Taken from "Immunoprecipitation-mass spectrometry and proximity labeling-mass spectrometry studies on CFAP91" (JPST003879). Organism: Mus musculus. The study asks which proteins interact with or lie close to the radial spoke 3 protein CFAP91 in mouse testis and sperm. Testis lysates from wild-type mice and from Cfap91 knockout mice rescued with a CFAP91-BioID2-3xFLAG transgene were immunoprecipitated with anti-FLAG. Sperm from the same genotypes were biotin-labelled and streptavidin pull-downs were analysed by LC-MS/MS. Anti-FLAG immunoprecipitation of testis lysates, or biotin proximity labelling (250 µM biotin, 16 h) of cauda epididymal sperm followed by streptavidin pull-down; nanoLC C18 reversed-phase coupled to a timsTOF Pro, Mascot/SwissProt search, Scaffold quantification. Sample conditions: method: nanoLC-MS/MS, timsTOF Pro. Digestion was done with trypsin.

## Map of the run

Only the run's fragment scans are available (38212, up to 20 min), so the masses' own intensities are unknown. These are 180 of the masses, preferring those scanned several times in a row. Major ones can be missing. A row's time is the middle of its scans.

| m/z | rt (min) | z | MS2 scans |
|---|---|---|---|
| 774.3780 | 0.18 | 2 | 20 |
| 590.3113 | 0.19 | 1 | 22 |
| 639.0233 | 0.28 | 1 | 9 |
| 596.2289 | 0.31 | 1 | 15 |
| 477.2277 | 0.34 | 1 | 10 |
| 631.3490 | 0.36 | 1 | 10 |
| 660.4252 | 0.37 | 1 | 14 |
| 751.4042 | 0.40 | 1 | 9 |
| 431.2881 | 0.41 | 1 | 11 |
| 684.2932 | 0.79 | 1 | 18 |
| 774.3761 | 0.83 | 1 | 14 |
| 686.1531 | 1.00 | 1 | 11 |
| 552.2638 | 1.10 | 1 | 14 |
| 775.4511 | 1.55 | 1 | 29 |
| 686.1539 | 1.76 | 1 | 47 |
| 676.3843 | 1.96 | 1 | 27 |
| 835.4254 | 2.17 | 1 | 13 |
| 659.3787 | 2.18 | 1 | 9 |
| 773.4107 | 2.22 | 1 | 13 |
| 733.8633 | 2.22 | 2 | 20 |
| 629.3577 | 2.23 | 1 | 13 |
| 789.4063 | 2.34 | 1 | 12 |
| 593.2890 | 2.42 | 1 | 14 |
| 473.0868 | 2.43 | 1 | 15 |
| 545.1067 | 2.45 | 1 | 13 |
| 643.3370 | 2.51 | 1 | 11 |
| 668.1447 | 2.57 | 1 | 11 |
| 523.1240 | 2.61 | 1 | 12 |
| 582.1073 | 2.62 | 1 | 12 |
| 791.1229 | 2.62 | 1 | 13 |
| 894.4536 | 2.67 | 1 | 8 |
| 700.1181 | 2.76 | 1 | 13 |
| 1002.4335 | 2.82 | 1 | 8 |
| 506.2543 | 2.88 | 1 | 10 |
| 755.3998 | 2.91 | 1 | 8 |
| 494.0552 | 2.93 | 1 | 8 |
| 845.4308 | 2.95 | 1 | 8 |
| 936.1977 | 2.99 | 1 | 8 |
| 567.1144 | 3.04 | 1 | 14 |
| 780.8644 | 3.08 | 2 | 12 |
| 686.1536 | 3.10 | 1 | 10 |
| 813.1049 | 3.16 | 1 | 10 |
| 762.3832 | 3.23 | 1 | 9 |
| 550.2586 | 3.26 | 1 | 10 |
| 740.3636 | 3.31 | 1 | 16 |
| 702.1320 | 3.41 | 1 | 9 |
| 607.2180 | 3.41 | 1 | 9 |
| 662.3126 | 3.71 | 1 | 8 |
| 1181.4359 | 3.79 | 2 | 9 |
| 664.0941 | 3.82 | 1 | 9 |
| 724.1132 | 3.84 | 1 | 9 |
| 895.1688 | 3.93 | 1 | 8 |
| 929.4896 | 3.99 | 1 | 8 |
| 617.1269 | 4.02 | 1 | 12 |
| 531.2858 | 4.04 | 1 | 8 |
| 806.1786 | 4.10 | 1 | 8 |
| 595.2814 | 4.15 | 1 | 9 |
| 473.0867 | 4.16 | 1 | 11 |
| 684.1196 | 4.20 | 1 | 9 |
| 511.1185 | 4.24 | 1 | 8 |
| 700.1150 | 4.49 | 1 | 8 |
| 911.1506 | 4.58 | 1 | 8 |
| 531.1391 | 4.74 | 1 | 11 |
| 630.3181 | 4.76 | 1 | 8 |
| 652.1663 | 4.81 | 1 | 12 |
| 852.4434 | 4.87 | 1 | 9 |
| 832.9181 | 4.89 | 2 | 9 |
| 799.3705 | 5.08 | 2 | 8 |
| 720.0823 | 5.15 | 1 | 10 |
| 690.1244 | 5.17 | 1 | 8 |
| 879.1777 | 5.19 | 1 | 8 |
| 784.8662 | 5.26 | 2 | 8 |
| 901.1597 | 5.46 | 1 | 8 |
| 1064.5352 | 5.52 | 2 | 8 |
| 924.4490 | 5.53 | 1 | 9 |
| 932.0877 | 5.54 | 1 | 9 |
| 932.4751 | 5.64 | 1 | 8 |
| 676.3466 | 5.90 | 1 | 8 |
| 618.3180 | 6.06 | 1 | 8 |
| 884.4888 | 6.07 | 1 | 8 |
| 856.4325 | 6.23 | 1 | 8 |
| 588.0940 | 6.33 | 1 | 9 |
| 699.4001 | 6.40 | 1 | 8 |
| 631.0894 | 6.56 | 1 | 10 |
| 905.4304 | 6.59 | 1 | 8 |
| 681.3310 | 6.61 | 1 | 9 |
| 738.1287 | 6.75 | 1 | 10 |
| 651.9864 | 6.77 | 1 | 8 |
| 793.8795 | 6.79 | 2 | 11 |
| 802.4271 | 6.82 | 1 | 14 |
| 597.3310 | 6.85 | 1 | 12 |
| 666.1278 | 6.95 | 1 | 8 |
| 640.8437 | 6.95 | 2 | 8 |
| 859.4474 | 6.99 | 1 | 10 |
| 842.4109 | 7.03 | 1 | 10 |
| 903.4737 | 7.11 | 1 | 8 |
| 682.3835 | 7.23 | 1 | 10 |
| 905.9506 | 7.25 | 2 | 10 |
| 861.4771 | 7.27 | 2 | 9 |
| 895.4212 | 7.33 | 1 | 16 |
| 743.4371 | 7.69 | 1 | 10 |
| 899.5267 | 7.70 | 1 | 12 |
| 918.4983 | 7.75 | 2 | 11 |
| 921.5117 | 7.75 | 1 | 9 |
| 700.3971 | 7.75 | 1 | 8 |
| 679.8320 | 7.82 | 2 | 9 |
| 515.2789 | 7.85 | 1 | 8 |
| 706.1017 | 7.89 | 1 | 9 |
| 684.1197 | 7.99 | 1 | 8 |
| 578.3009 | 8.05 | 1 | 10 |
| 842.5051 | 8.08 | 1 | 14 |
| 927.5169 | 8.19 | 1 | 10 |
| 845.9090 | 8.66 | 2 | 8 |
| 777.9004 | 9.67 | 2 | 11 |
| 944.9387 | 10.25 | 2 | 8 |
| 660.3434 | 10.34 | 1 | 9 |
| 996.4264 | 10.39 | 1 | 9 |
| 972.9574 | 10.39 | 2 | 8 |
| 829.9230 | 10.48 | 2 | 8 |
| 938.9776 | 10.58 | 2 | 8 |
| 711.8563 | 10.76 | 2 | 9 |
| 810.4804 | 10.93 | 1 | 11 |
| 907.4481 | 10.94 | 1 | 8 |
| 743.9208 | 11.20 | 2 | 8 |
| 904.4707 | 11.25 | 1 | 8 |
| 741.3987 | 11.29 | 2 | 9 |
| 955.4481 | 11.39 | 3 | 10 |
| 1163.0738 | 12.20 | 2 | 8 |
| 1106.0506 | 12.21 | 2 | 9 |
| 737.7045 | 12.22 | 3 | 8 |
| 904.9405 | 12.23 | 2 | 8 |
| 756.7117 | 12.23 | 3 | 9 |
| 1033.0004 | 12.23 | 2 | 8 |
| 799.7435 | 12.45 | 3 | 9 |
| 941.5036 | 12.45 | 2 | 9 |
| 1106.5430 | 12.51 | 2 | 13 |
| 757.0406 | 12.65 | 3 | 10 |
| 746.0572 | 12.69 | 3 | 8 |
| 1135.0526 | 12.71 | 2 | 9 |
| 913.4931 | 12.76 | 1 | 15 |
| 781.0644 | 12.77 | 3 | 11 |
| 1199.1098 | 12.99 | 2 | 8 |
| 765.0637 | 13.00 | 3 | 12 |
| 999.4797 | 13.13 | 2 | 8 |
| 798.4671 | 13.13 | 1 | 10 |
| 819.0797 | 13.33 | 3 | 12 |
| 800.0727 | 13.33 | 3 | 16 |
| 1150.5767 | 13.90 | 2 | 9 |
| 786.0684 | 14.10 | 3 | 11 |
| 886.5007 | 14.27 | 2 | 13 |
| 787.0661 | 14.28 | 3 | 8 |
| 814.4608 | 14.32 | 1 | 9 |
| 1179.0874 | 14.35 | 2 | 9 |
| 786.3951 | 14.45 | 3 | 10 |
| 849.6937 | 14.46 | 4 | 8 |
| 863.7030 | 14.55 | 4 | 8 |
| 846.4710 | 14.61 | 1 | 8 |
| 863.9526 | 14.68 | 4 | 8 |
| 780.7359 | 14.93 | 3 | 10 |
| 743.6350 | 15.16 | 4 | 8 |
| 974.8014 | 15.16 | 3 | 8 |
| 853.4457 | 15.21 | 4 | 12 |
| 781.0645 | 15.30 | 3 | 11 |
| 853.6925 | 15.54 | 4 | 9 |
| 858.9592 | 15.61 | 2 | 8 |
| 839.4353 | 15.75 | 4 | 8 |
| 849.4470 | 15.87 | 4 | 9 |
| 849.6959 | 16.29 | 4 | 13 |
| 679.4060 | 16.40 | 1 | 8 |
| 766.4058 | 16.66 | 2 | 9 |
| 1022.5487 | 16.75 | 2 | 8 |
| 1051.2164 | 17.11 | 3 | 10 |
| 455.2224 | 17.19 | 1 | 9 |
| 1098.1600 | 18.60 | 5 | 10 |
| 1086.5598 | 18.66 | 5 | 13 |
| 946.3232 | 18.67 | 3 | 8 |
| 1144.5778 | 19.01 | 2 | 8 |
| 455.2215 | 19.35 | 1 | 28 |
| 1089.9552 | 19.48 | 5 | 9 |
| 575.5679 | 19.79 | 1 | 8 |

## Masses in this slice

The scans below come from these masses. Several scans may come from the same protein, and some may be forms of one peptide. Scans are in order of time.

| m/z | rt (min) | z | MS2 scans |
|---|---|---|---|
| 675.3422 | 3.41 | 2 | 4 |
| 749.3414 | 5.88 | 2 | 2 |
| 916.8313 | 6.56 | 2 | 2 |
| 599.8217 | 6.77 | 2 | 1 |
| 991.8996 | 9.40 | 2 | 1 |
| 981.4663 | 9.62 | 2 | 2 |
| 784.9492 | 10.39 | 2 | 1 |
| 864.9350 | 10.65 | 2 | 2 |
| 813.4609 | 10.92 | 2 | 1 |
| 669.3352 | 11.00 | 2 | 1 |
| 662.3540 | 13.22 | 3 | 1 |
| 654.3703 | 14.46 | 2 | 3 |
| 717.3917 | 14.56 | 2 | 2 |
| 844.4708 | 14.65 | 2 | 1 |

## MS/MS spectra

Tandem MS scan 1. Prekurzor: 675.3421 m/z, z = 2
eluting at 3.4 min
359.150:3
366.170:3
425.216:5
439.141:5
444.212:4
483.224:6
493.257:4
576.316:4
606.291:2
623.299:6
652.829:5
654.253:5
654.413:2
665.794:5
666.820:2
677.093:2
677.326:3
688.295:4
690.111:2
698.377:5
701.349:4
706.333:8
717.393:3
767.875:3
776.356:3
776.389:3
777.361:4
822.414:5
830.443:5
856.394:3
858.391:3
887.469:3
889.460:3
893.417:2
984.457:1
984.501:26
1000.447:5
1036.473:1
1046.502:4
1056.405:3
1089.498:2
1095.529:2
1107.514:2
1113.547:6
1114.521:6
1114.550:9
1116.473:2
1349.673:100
Best candidate: HVEPGNAAIQE(cam)K
Estimated probability: 0.70
Not ruled out: none
Source protein: Hydroxyacylglutathione hydrolase, mitochondrial (Hagh, Q99KB8), if the peptide is right
Peak labels: 366.170: b3; 444.212: y3-NH3; 666.820: precursor-NH3^2; 688.295: b7-NH3; 698.377: y6-H2O; 776.356: b8; 830.443: y7; 887.469: y8; 889.460: b9; 984.501: y9; 1095.529: y10-H2O; 1113.547: y10; 1349.673: precursor

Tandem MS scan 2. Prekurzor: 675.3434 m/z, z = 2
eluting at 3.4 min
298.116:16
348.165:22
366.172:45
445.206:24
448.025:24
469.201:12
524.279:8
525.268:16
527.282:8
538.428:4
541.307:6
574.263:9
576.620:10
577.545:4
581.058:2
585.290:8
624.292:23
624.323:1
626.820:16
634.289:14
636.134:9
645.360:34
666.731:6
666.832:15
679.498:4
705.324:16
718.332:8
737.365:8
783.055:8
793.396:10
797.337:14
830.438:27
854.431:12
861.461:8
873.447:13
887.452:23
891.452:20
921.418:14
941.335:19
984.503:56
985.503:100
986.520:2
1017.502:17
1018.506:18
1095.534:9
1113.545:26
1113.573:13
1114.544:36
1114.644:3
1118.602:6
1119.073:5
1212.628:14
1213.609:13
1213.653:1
Best candidate: HVEPGNAAIQE(cam)K
Estimated probability: 0.70
Not ruled out: none
Source protein: Hydroxyacylglutathione hydrolase, mitochondrial (Hagh, Q99KB8), if the peptide is right
Peak labels: 348.165: b3-H2O; 366.172: b3; 524.279: internal-PGNAAI; 634.289: b6; 645.360: y5; 666.832: precursor-NH3^2; 705.324: b7; 830.438: y7; 887.452: y8; 984.503: y9; 1017.502: b10; 1018.506: b10+i; 1095.534: y10-H2O; 1113.545: y10; 1114.544: y10+i

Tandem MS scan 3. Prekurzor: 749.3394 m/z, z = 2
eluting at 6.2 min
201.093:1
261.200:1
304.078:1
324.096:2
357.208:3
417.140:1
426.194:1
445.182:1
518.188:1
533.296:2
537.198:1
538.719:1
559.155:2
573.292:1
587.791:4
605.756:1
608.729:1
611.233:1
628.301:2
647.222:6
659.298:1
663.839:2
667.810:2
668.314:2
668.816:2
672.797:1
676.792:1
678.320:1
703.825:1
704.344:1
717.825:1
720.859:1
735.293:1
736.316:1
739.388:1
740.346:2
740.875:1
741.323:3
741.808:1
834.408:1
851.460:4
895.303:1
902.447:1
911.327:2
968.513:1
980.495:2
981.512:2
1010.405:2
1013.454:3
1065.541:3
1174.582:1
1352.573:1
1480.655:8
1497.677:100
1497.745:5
Best candidate: YC(cam)GHEYTVNNLK
Estimated probability: 0.99
Not ruled out: none
Source protein: Hydroxyacylglutathione hydrolase, mitochondrial (Hagh, Q99KB8)
Peak labels: 324.096: b2; 357.208: y3-NH3; 518.188: b4; 587.791: y10^2; 611.233: b10-NH3^2; 647.222: b5; 659.298: y11-NH3^2; 667.810: y11^2; 668.314: y11^2+i; 668.816: y11^2+2i; 740.346: precursor-H2O^2; 851.460: y7; 911.327: b7; 980.495: y8; 1010.405: b8; 1174.582: y10; 1497.677: precursor

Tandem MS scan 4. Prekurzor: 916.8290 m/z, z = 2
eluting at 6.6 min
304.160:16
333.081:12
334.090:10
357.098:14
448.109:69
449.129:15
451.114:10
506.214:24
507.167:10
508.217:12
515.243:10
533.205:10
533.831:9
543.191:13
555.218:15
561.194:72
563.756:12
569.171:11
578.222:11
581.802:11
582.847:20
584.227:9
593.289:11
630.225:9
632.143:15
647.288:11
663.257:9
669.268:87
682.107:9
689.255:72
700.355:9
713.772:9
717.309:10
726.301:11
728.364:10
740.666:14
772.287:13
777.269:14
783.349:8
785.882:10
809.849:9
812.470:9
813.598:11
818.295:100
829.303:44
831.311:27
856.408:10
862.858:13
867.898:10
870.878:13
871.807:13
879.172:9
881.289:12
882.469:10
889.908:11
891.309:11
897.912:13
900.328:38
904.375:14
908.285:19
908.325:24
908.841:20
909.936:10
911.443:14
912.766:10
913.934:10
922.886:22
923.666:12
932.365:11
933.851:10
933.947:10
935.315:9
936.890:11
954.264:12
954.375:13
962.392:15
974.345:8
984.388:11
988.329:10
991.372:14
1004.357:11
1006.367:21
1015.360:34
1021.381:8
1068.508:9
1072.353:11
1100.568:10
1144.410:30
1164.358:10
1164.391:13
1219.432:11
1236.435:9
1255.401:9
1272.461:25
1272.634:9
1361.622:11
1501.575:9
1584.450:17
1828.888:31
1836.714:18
Best candidate: (cam)-DC(cam)DLQEDAC(cam)YNC(cam)GR
Estimated probability: 0.90
Not ruled out: none
Source protein: CCHC-type zinc finger nucleic acid binding protein (Cnbp, A0A0N4SVS6)
Peak labels: 333.081: b2; 448.109: b3; 506.214: y4; 543.191: b4-H2O; 561.194: b4; 669.268: y5; 689.255: b5; 818.295: b6; 829.303: y6; 900.328: y7; 908.325: precursor-NH3^2; 1004.357: b8; 1015.360: y8; 1144.410: y9; 1164.391: b9; 1272.461: y10

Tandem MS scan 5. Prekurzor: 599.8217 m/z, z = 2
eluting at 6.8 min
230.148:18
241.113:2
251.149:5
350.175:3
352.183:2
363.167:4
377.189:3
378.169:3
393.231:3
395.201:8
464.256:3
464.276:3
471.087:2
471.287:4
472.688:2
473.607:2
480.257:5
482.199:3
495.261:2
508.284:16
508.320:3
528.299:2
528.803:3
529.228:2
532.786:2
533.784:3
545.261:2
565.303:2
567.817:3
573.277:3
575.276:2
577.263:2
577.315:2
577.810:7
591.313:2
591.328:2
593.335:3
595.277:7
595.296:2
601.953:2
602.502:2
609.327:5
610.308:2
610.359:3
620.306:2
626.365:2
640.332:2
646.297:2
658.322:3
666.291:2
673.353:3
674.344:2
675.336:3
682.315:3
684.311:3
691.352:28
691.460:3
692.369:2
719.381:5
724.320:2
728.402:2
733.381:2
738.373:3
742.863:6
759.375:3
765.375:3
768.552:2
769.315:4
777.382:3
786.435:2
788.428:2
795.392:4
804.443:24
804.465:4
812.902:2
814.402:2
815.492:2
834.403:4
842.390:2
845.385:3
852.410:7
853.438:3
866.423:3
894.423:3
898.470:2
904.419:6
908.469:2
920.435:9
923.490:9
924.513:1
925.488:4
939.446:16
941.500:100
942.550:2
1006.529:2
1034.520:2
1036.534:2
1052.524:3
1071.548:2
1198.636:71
Best candidate: (cam)-SIHLTQDSLK
Estimated probability: 0.60
Not ruled out: none
Source protein: Zona pellucida-binding protein 1 (Zpbp, Q62522), if the peptide is right
Peak labels: 230.148: a2; 251.149: internal-IH; 377.189: b3-H2O; 395.201: b3; 508.284: b4; 573.277: y5-NH3; 591.313: precursor-NH3^2; 591.328: b5-H2O; 609.327: b5; 673.353: y6-H2O; 674.344: y6-NH3; 691.352: y6; 719.381: b6-H2O; 786.435: y7-H2O; 804.443: y7; 834.403: b7-H2O; 852.410: b7; 923.490: y8-H2O; 939.446: b8; 941.500: y8; 1034.520: b9-H2O; 1052.524: b9; 1198.636: precursor

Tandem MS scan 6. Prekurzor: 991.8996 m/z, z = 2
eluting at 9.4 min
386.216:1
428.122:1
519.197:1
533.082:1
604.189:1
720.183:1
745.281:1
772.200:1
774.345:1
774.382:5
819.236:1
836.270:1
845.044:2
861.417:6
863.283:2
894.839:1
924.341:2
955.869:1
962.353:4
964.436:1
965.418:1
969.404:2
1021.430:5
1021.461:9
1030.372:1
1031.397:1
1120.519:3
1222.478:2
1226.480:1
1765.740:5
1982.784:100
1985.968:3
Best candidate: (cam)-C(cam)PEC(cam)C(cam)VVC(cam)SPGSFNPR
Estimated probability: 0.40
Not ruled out: none
Source protein: Zona pellucida-binding protein 1 (Zpbp, Q62522), if the peptide is right
Peak labels: 386.216: y3; 604.189: b4; 774.382: y7; 861.417: y8; 863.283: b6; 962.353: b7; 1021.461: y9; 1120.519: y10; 1765.740: y15; 1982.784: precursor

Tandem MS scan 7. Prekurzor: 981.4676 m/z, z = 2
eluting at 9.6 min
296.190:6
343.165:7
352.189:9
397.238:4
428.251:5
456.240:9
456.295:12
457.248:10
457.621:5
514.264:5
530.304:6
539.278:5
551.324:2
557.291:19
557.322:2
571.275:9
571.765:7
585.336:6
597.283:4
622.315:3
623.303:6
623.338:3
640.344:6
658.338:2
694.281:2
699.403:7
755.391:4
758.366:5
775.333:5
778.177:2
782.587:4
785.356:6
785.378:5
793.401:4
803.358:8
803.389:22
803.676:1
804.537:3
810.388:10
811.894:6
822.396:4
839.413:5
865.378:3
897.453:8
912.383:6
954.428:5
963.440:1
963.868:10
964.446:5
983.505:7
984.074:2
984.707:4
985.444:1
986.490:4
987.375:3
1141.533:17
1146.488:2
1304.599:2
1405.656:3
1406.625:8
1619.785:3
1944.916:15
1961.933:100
Best candidate: (cam)-GEVITTYC(cam)PANNEPIAR
Estimated probability: 0.40
Not ruled out: none
Source protein: Alpha-aminoadipic semialdehyde dehydrogenase (Aldh7a1, Q9DBF1), if the peptide is right
Peak labels: 343.165: b3; 428.251: a4; 456.240: b4; 456.295: y4; 539.278: b5-H2O; 557.291: b5; 571.275: y10^2; 585.336: y5; 658.338: b6; 803.389: b7-H2O; 810.388: y14^2; 963.440: b8-H2O; 1141.533: y10; 1304.599: y11; 1405.656: y12; 1619.785: y14; 1961.933: precursor

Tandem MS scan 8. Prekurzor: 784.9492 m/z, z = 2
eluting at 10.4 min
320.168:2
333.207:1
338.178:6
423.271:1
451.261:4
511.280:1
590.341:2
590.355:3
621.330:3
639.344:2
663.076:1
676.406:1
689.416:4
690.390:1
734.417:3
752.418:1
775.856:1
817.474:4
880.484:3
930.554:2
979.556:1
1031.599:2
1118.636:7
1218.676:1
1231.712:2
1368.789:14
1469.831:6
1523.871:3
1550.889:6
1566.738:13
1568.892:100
Best candidate: VTHLSTLQVGSLSVK
Estimated probability: 0.99
Not ruled out: none
Source protein: Hydroxyacylglutathione hydrolase, mitochondrial (Hagh, Q99KB8)
Peak labels: 320.168: b3-H2O; 333.207: y3; 338.178: b3; 423.271: a4; 451.261: b4; 590.355: y6; 621.330: b6-H2O; 639.344: b6; 689.416: y7; 734.417: b7-H2O; 752.418: b7; 817.474: y8; 880.484: b8; 930.554: y9; 979.556: b9; 1031.599: y10; 1118.636: y11; 1218.676: b12-H2O; 1231.712: y12; 1368.789: y13; 1469.831: y14; 1568.892: precursor

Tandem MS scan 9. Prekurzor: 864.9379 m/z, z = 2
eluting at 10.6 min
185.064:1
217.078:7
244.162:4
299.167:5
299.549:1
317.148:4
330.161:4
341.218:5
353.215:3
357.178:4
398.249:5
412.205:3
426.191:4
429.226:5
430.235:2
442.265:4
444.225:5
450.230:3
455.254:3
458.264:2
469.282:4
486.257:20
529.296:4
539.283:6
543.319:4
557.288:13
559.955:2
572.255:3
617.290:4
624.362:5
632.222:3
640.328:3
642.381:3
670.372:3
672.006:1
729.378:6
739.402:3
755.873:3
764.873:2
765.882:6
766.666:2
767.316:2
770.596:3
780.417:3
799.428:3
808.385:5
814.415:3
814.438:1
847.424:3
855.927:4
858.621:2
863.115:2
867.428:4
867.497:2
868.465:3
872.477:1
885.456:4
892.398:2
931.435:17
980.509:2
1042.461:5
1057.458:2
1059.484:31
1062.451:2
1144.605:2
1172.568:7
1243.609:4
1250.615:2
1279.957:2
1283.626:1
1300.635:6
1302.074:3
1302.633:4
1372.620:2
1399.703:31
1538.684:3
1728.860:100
Best candidate: LSEVGAIQSDLEENPK
Estimated probability: 0.99
Not ruled out: none
Source protein: Phosducin-like protein 2 (Pdcl2, Q78Y63)
Peak labels: 244.162: y2; 330.161: b3; 341.218: internal-VGAI; 429.226: b4; 486.257: b5; 529.296: a6; 539.283: b6-H2O; 557.288: b6; 642.381: a7; 670.372: b7; 729.378: y6; 755.873: y14-H2O^2; 764.873: y14^2; 780.417: b8-H2O; 808.385: y15^2; 855.927: precursor-H2O^2; 885.456: b9; 931.435: y8; 1042.461: y9-NH3; 1059.484: y9; 1172.568: y10; 1243.609: y11; 1283.626: y12-NH3; 1300.635: y12; 1399.703: y13; 1728.860: precursor

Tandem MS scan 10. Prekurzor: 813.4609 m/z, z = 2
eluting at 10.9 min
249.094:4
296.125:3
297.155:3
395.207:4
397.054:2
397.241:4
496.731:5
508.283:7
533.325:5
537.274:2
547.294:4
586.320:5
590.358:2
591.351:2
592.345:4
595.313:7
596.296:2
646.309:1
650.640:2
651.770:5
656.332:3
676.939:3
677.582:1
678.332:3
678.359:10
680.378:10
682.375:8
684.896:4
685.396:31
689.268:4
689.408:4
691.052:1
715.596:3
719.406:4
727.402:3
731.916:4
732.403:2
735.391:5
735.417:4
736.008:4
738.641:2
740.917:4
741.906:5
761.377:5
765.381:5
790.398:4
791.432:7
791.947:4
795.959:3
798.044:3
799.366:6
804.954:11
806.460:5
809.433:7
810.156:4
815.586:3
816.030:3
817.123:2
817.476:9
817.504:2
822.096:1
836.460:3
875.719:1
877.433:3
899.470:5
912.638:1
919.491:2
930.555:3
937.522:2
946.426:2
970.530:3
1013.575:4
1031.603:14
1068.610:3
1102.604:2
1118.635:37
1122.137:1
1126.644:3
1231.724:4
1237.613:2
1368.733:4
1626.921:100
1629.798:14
Against scan 8, this peptide measures about 57.02 Da heavier. The peaks in common include scan 8's y6, y7, y8, y9, y10, y11 and y12. Moved by the same mass: that scan's b3 to 395.207, b4 to 508.283, b7 to 809.433, b8 to 937.522.
Best candidate: (cam)-VTHLSTLQVGSLSVK
Estimated probability: 0.85
Not ruled out: none
Source protein: Hydroxyacylglutathione hydrolase, mitochondrial (Hagh, Q99KB8)
Peak labels: 395.207: b3; 508.283: b4; 533.325: y5; 547.294: b10^2; 590.358: y6; 595.313: b5; 678.359: b6-H2O; 682.375: b13-NH3^2; 684.896: y13^2; 689.408: y7; 735.417: y14^2; 791.432: b7-H2O; 804.954: precursor-NH3^2; 809.433: b7; 817.476: y8; 919.491: b8-H2O; 930.555: y9; 937.522: b8; 1013.575: y10-H2O; 1031.603: y10; 1118.635: y11; 1231.724: y12

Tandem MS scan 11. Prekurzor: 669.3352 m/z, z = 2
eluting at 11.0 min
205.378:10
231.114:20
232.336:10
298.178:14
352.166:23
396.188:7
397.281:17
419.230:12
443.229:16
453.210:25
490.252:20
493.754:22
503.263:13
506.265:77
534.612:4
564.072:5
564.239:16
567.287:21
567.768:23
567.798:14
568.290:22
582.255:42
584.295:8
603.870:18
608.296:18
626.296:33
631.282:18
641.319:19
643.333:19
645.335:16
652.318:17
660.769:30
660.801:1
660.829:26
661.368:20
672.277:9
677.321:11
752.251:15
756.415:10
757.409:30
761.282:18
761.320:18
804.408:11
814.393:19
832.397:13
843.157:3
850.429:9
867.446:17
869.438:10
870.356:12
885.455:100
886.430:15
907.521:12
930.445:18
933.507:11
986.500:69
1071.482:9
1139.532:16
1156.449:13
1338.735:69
Best candidate: GFFTEIHPYAR
Estimated probability: 0.99
Not ruled out: none
Source protein: 1700074P13Rik protein (Prss59, Q9D9G7)
Peak labels: 352.166: b3; 396.188: internal-FFT; 443.229: y7^2; 453.210: b4; 493.754: y8^2; 506.265: y4; 564.239: b5-H2O; 567.287: y9^2; 582.255: b5; 626.296: y5-NH3; 643.333: y5; 660.829: precursor-NH3^2; 677.321: b6-H2O; 756.415: y6; 814.393: b7-H2O; 832.397: b7; 867.446: y7-H2O; 885.455: y7; 986.500: y8

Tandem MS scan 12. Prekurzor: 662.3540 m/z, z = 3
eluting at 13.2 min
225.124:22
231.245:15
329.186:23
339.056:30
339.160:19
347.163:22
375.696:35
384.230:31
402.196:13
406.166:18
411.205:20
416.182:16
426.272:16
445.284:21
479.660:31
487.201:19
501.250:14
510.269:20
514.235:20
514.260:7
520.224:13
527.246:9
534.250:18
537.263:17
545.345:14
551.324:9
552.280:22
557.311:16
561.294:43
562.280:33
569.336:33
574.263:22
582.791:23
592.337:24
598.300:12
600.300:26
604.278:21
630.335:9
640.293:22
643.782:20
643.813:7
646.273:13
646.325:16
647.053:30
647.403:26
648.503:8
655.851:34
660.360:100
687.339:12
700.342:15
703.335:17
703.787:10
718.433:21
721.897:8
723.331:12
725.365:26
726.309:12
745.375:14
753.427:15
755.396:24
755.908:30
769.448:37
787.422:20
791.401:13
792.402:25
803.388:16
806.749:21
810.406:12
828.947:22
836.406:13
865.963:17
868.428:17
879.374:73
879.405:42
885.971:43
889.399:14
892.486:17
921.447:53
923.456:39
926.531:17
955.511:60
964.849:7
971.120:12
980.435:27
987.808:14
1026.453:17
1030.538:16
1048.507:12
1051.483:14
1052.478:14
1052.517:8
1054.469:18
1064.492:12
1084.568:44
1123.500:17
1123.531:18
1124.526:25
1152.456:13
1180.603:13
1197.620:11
Best candidate: not identified

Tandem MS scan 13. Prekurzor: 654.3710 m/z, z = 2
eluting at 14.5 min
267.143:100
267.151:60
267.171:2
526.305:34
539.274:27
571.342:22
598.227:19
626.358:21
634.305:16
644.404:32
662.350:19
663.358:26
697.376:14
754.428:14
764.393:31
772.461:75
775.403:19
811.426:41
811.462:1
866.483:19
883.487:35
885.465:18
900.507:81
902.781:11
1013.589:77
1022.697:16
Best candidate: FFIQQVEVLGK
Estimated probability: 0.90
Not ruled out: none
Source protein: Zona pellucida-binding protein 1 (Zpbp, Q62522)
Peak labels: 267.151: a2; 644.404: y6; 772.461: y7; 883.487: y8-NH3; 900.507: y8; 1013.589: y9

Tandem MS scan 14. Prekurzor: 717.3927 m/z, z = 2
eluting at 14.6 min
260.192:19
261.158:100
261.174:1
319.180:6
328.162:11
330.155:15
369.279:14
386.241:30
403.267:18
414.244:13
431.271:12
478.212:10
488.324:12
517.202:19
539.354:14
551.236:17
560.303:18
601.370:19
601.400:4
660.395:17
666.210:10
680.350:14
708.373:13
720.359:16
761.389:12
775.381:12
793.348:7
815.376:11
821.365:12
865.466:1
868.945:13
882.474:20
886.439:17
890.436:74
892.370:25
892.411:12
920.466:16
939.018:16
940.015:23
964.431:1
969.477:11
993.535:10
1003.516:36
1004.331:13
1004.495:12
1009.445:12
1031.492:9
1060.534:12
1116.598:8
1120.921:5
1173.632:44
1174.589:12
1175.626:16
Best candidate: FIGIIEC(cam)GGINLK
Estimated probability: 0.99
Not ruled out: none
Source protein: Phosducin-like protein 2 (Pdcl2, Q78Y63)
Peak labels: 260.192: y2; 261.158: b2; 403.267: a4; 431.271: b4; 601.370: y6; 708.373: precursor-H2O^2; 761.389: y7; 890.436: b8; 1003.516: y9; 1060.534: b10; 1116.598: y10; 1173.632: y11; 1174.589: b11

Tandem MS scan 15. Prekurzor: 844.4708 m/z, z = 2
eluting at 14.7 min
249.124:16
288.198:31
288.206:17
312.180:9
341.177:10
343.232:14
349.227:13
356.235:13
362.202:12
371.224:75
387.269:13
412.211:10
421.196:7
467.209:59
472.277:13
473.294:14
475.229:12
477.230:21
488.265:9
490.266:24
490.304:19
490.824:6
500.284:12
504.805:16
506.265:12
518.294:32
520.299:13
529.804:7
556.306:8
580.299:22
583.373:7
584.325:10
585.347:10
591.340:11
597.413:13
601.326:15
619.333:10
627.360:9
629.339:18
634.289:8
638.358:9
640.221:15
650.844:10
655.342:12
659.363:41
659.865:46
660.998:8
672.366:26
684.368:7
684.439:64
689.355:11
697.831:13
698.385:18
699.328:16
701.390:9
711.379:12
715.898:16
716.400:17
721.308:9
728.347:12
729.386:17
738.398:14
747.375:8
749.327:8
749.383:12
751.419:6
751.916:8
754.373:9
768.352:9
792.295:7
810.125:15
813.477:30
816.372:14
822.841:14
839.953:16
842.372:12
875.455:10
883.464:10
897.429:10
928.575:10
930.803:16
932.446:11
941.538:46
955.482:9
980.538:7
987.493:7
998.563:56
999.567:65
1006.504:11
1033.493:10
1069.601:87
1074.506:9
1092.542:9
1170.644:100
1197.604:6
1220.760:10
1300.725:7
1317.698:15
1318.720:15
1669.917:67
Best candidate: SVAIFTAGQESPIVLR
Estimated probability: 0.99
Not ruled out: none
Source protein: E3 ubiquitin-protein ligase UBR5 (Ubr5, Q80TP3)
Peak labels: 288.206: y2; 343.232: a4; 371.224: b4; 387.269: y3; 490.304: a5; 500.284: b5-H2O; 518.294: b5; 597.413: y5; 601.326: b6-H2O; 650.844: y12-NH3^2; 659.363: y12^2; 659.865: y12^2+i; 672.366: b7-H2O; 684.439: y6; 715.898: y13^2; 716.400: y13^2+i; 729.386: b8-H2O; 751.419: y14^2; 751.916: y14^2+i; 813.477: y7; 875.455: b9; 941.538: y8; 980.538: y9-H2O; 987.493: b10-NH3; 998.563: y9; 999.567: y9+i; 1069.601: y10; 1074.506: b11-NH3; 1170.644: y11; 1317.698: y12

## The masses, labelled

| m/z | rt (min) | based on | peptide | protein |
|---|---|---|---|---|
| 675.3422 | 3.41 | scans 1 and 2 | HVEPGNAAIQE(cam)K (uncertain) | Hagh, if the peptide is right |
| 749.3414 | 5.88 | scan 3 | YC(cam)GHEYTVNNLK | Hagh |
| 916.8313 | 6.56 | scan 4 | (cam)-DC(cam)DLQEDAC(cam)YNC(cam)GR | Cnbp |
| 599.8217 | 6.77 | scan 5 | (cam)-SIHLTQDSLK (uncertain) | Zpbp, if the peptide is right |
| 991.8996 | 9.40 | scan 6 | (cam)-C(cam)PEC(cam)C(cam)VVC(cam)SPGSFNPR (only a guess) | Zpbp, if the peptide is right |
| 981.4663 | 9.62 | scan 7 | (cam)-GEVITTYC(cam)PANNEPIAR (only a guess) | Aldh7a1, if the peptide is right |
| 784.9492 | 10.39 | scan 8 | VTHLSTLQVGSLSVK | Hagh |
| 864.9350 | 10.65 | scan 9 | LSEVGAIQSDLEENPK | Pdcl2 |
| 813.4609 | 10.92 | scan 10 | (cam)-VTHLSTLQVGSLSVK | Hagh |
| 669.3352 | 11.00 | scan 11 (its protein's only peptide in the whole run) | GFFTEIHPYAR | Prss59 (rests on one peptide) |
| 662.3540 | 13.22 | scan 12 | no label | - |
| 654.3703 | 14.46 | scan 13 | FFIQQVEVLGK | Zpbp |
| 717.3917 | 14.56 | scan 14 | FIGIIEC(cam)GGINLK | Pdcl2 |
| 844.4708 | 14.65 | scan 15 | SVAIFTAGQESPIVLR | Ubr5 |

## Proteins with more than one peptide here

- Scans 3, 8 and 10: 2 peptides of Hydroxyacylglutathione hydrolase, mitochondrial (Hagh, Q99KB8). These scans cover residues 138-152 and 219-230 of its 309 residues. Scans 1 and 2 may belong here too.
- Scans 9 and 14: 2 peptides of Phosducin-like protein 2 (Pdcl2, Q78Y63). These scans cover residues 176-188 and 196-211 of its 240 residues.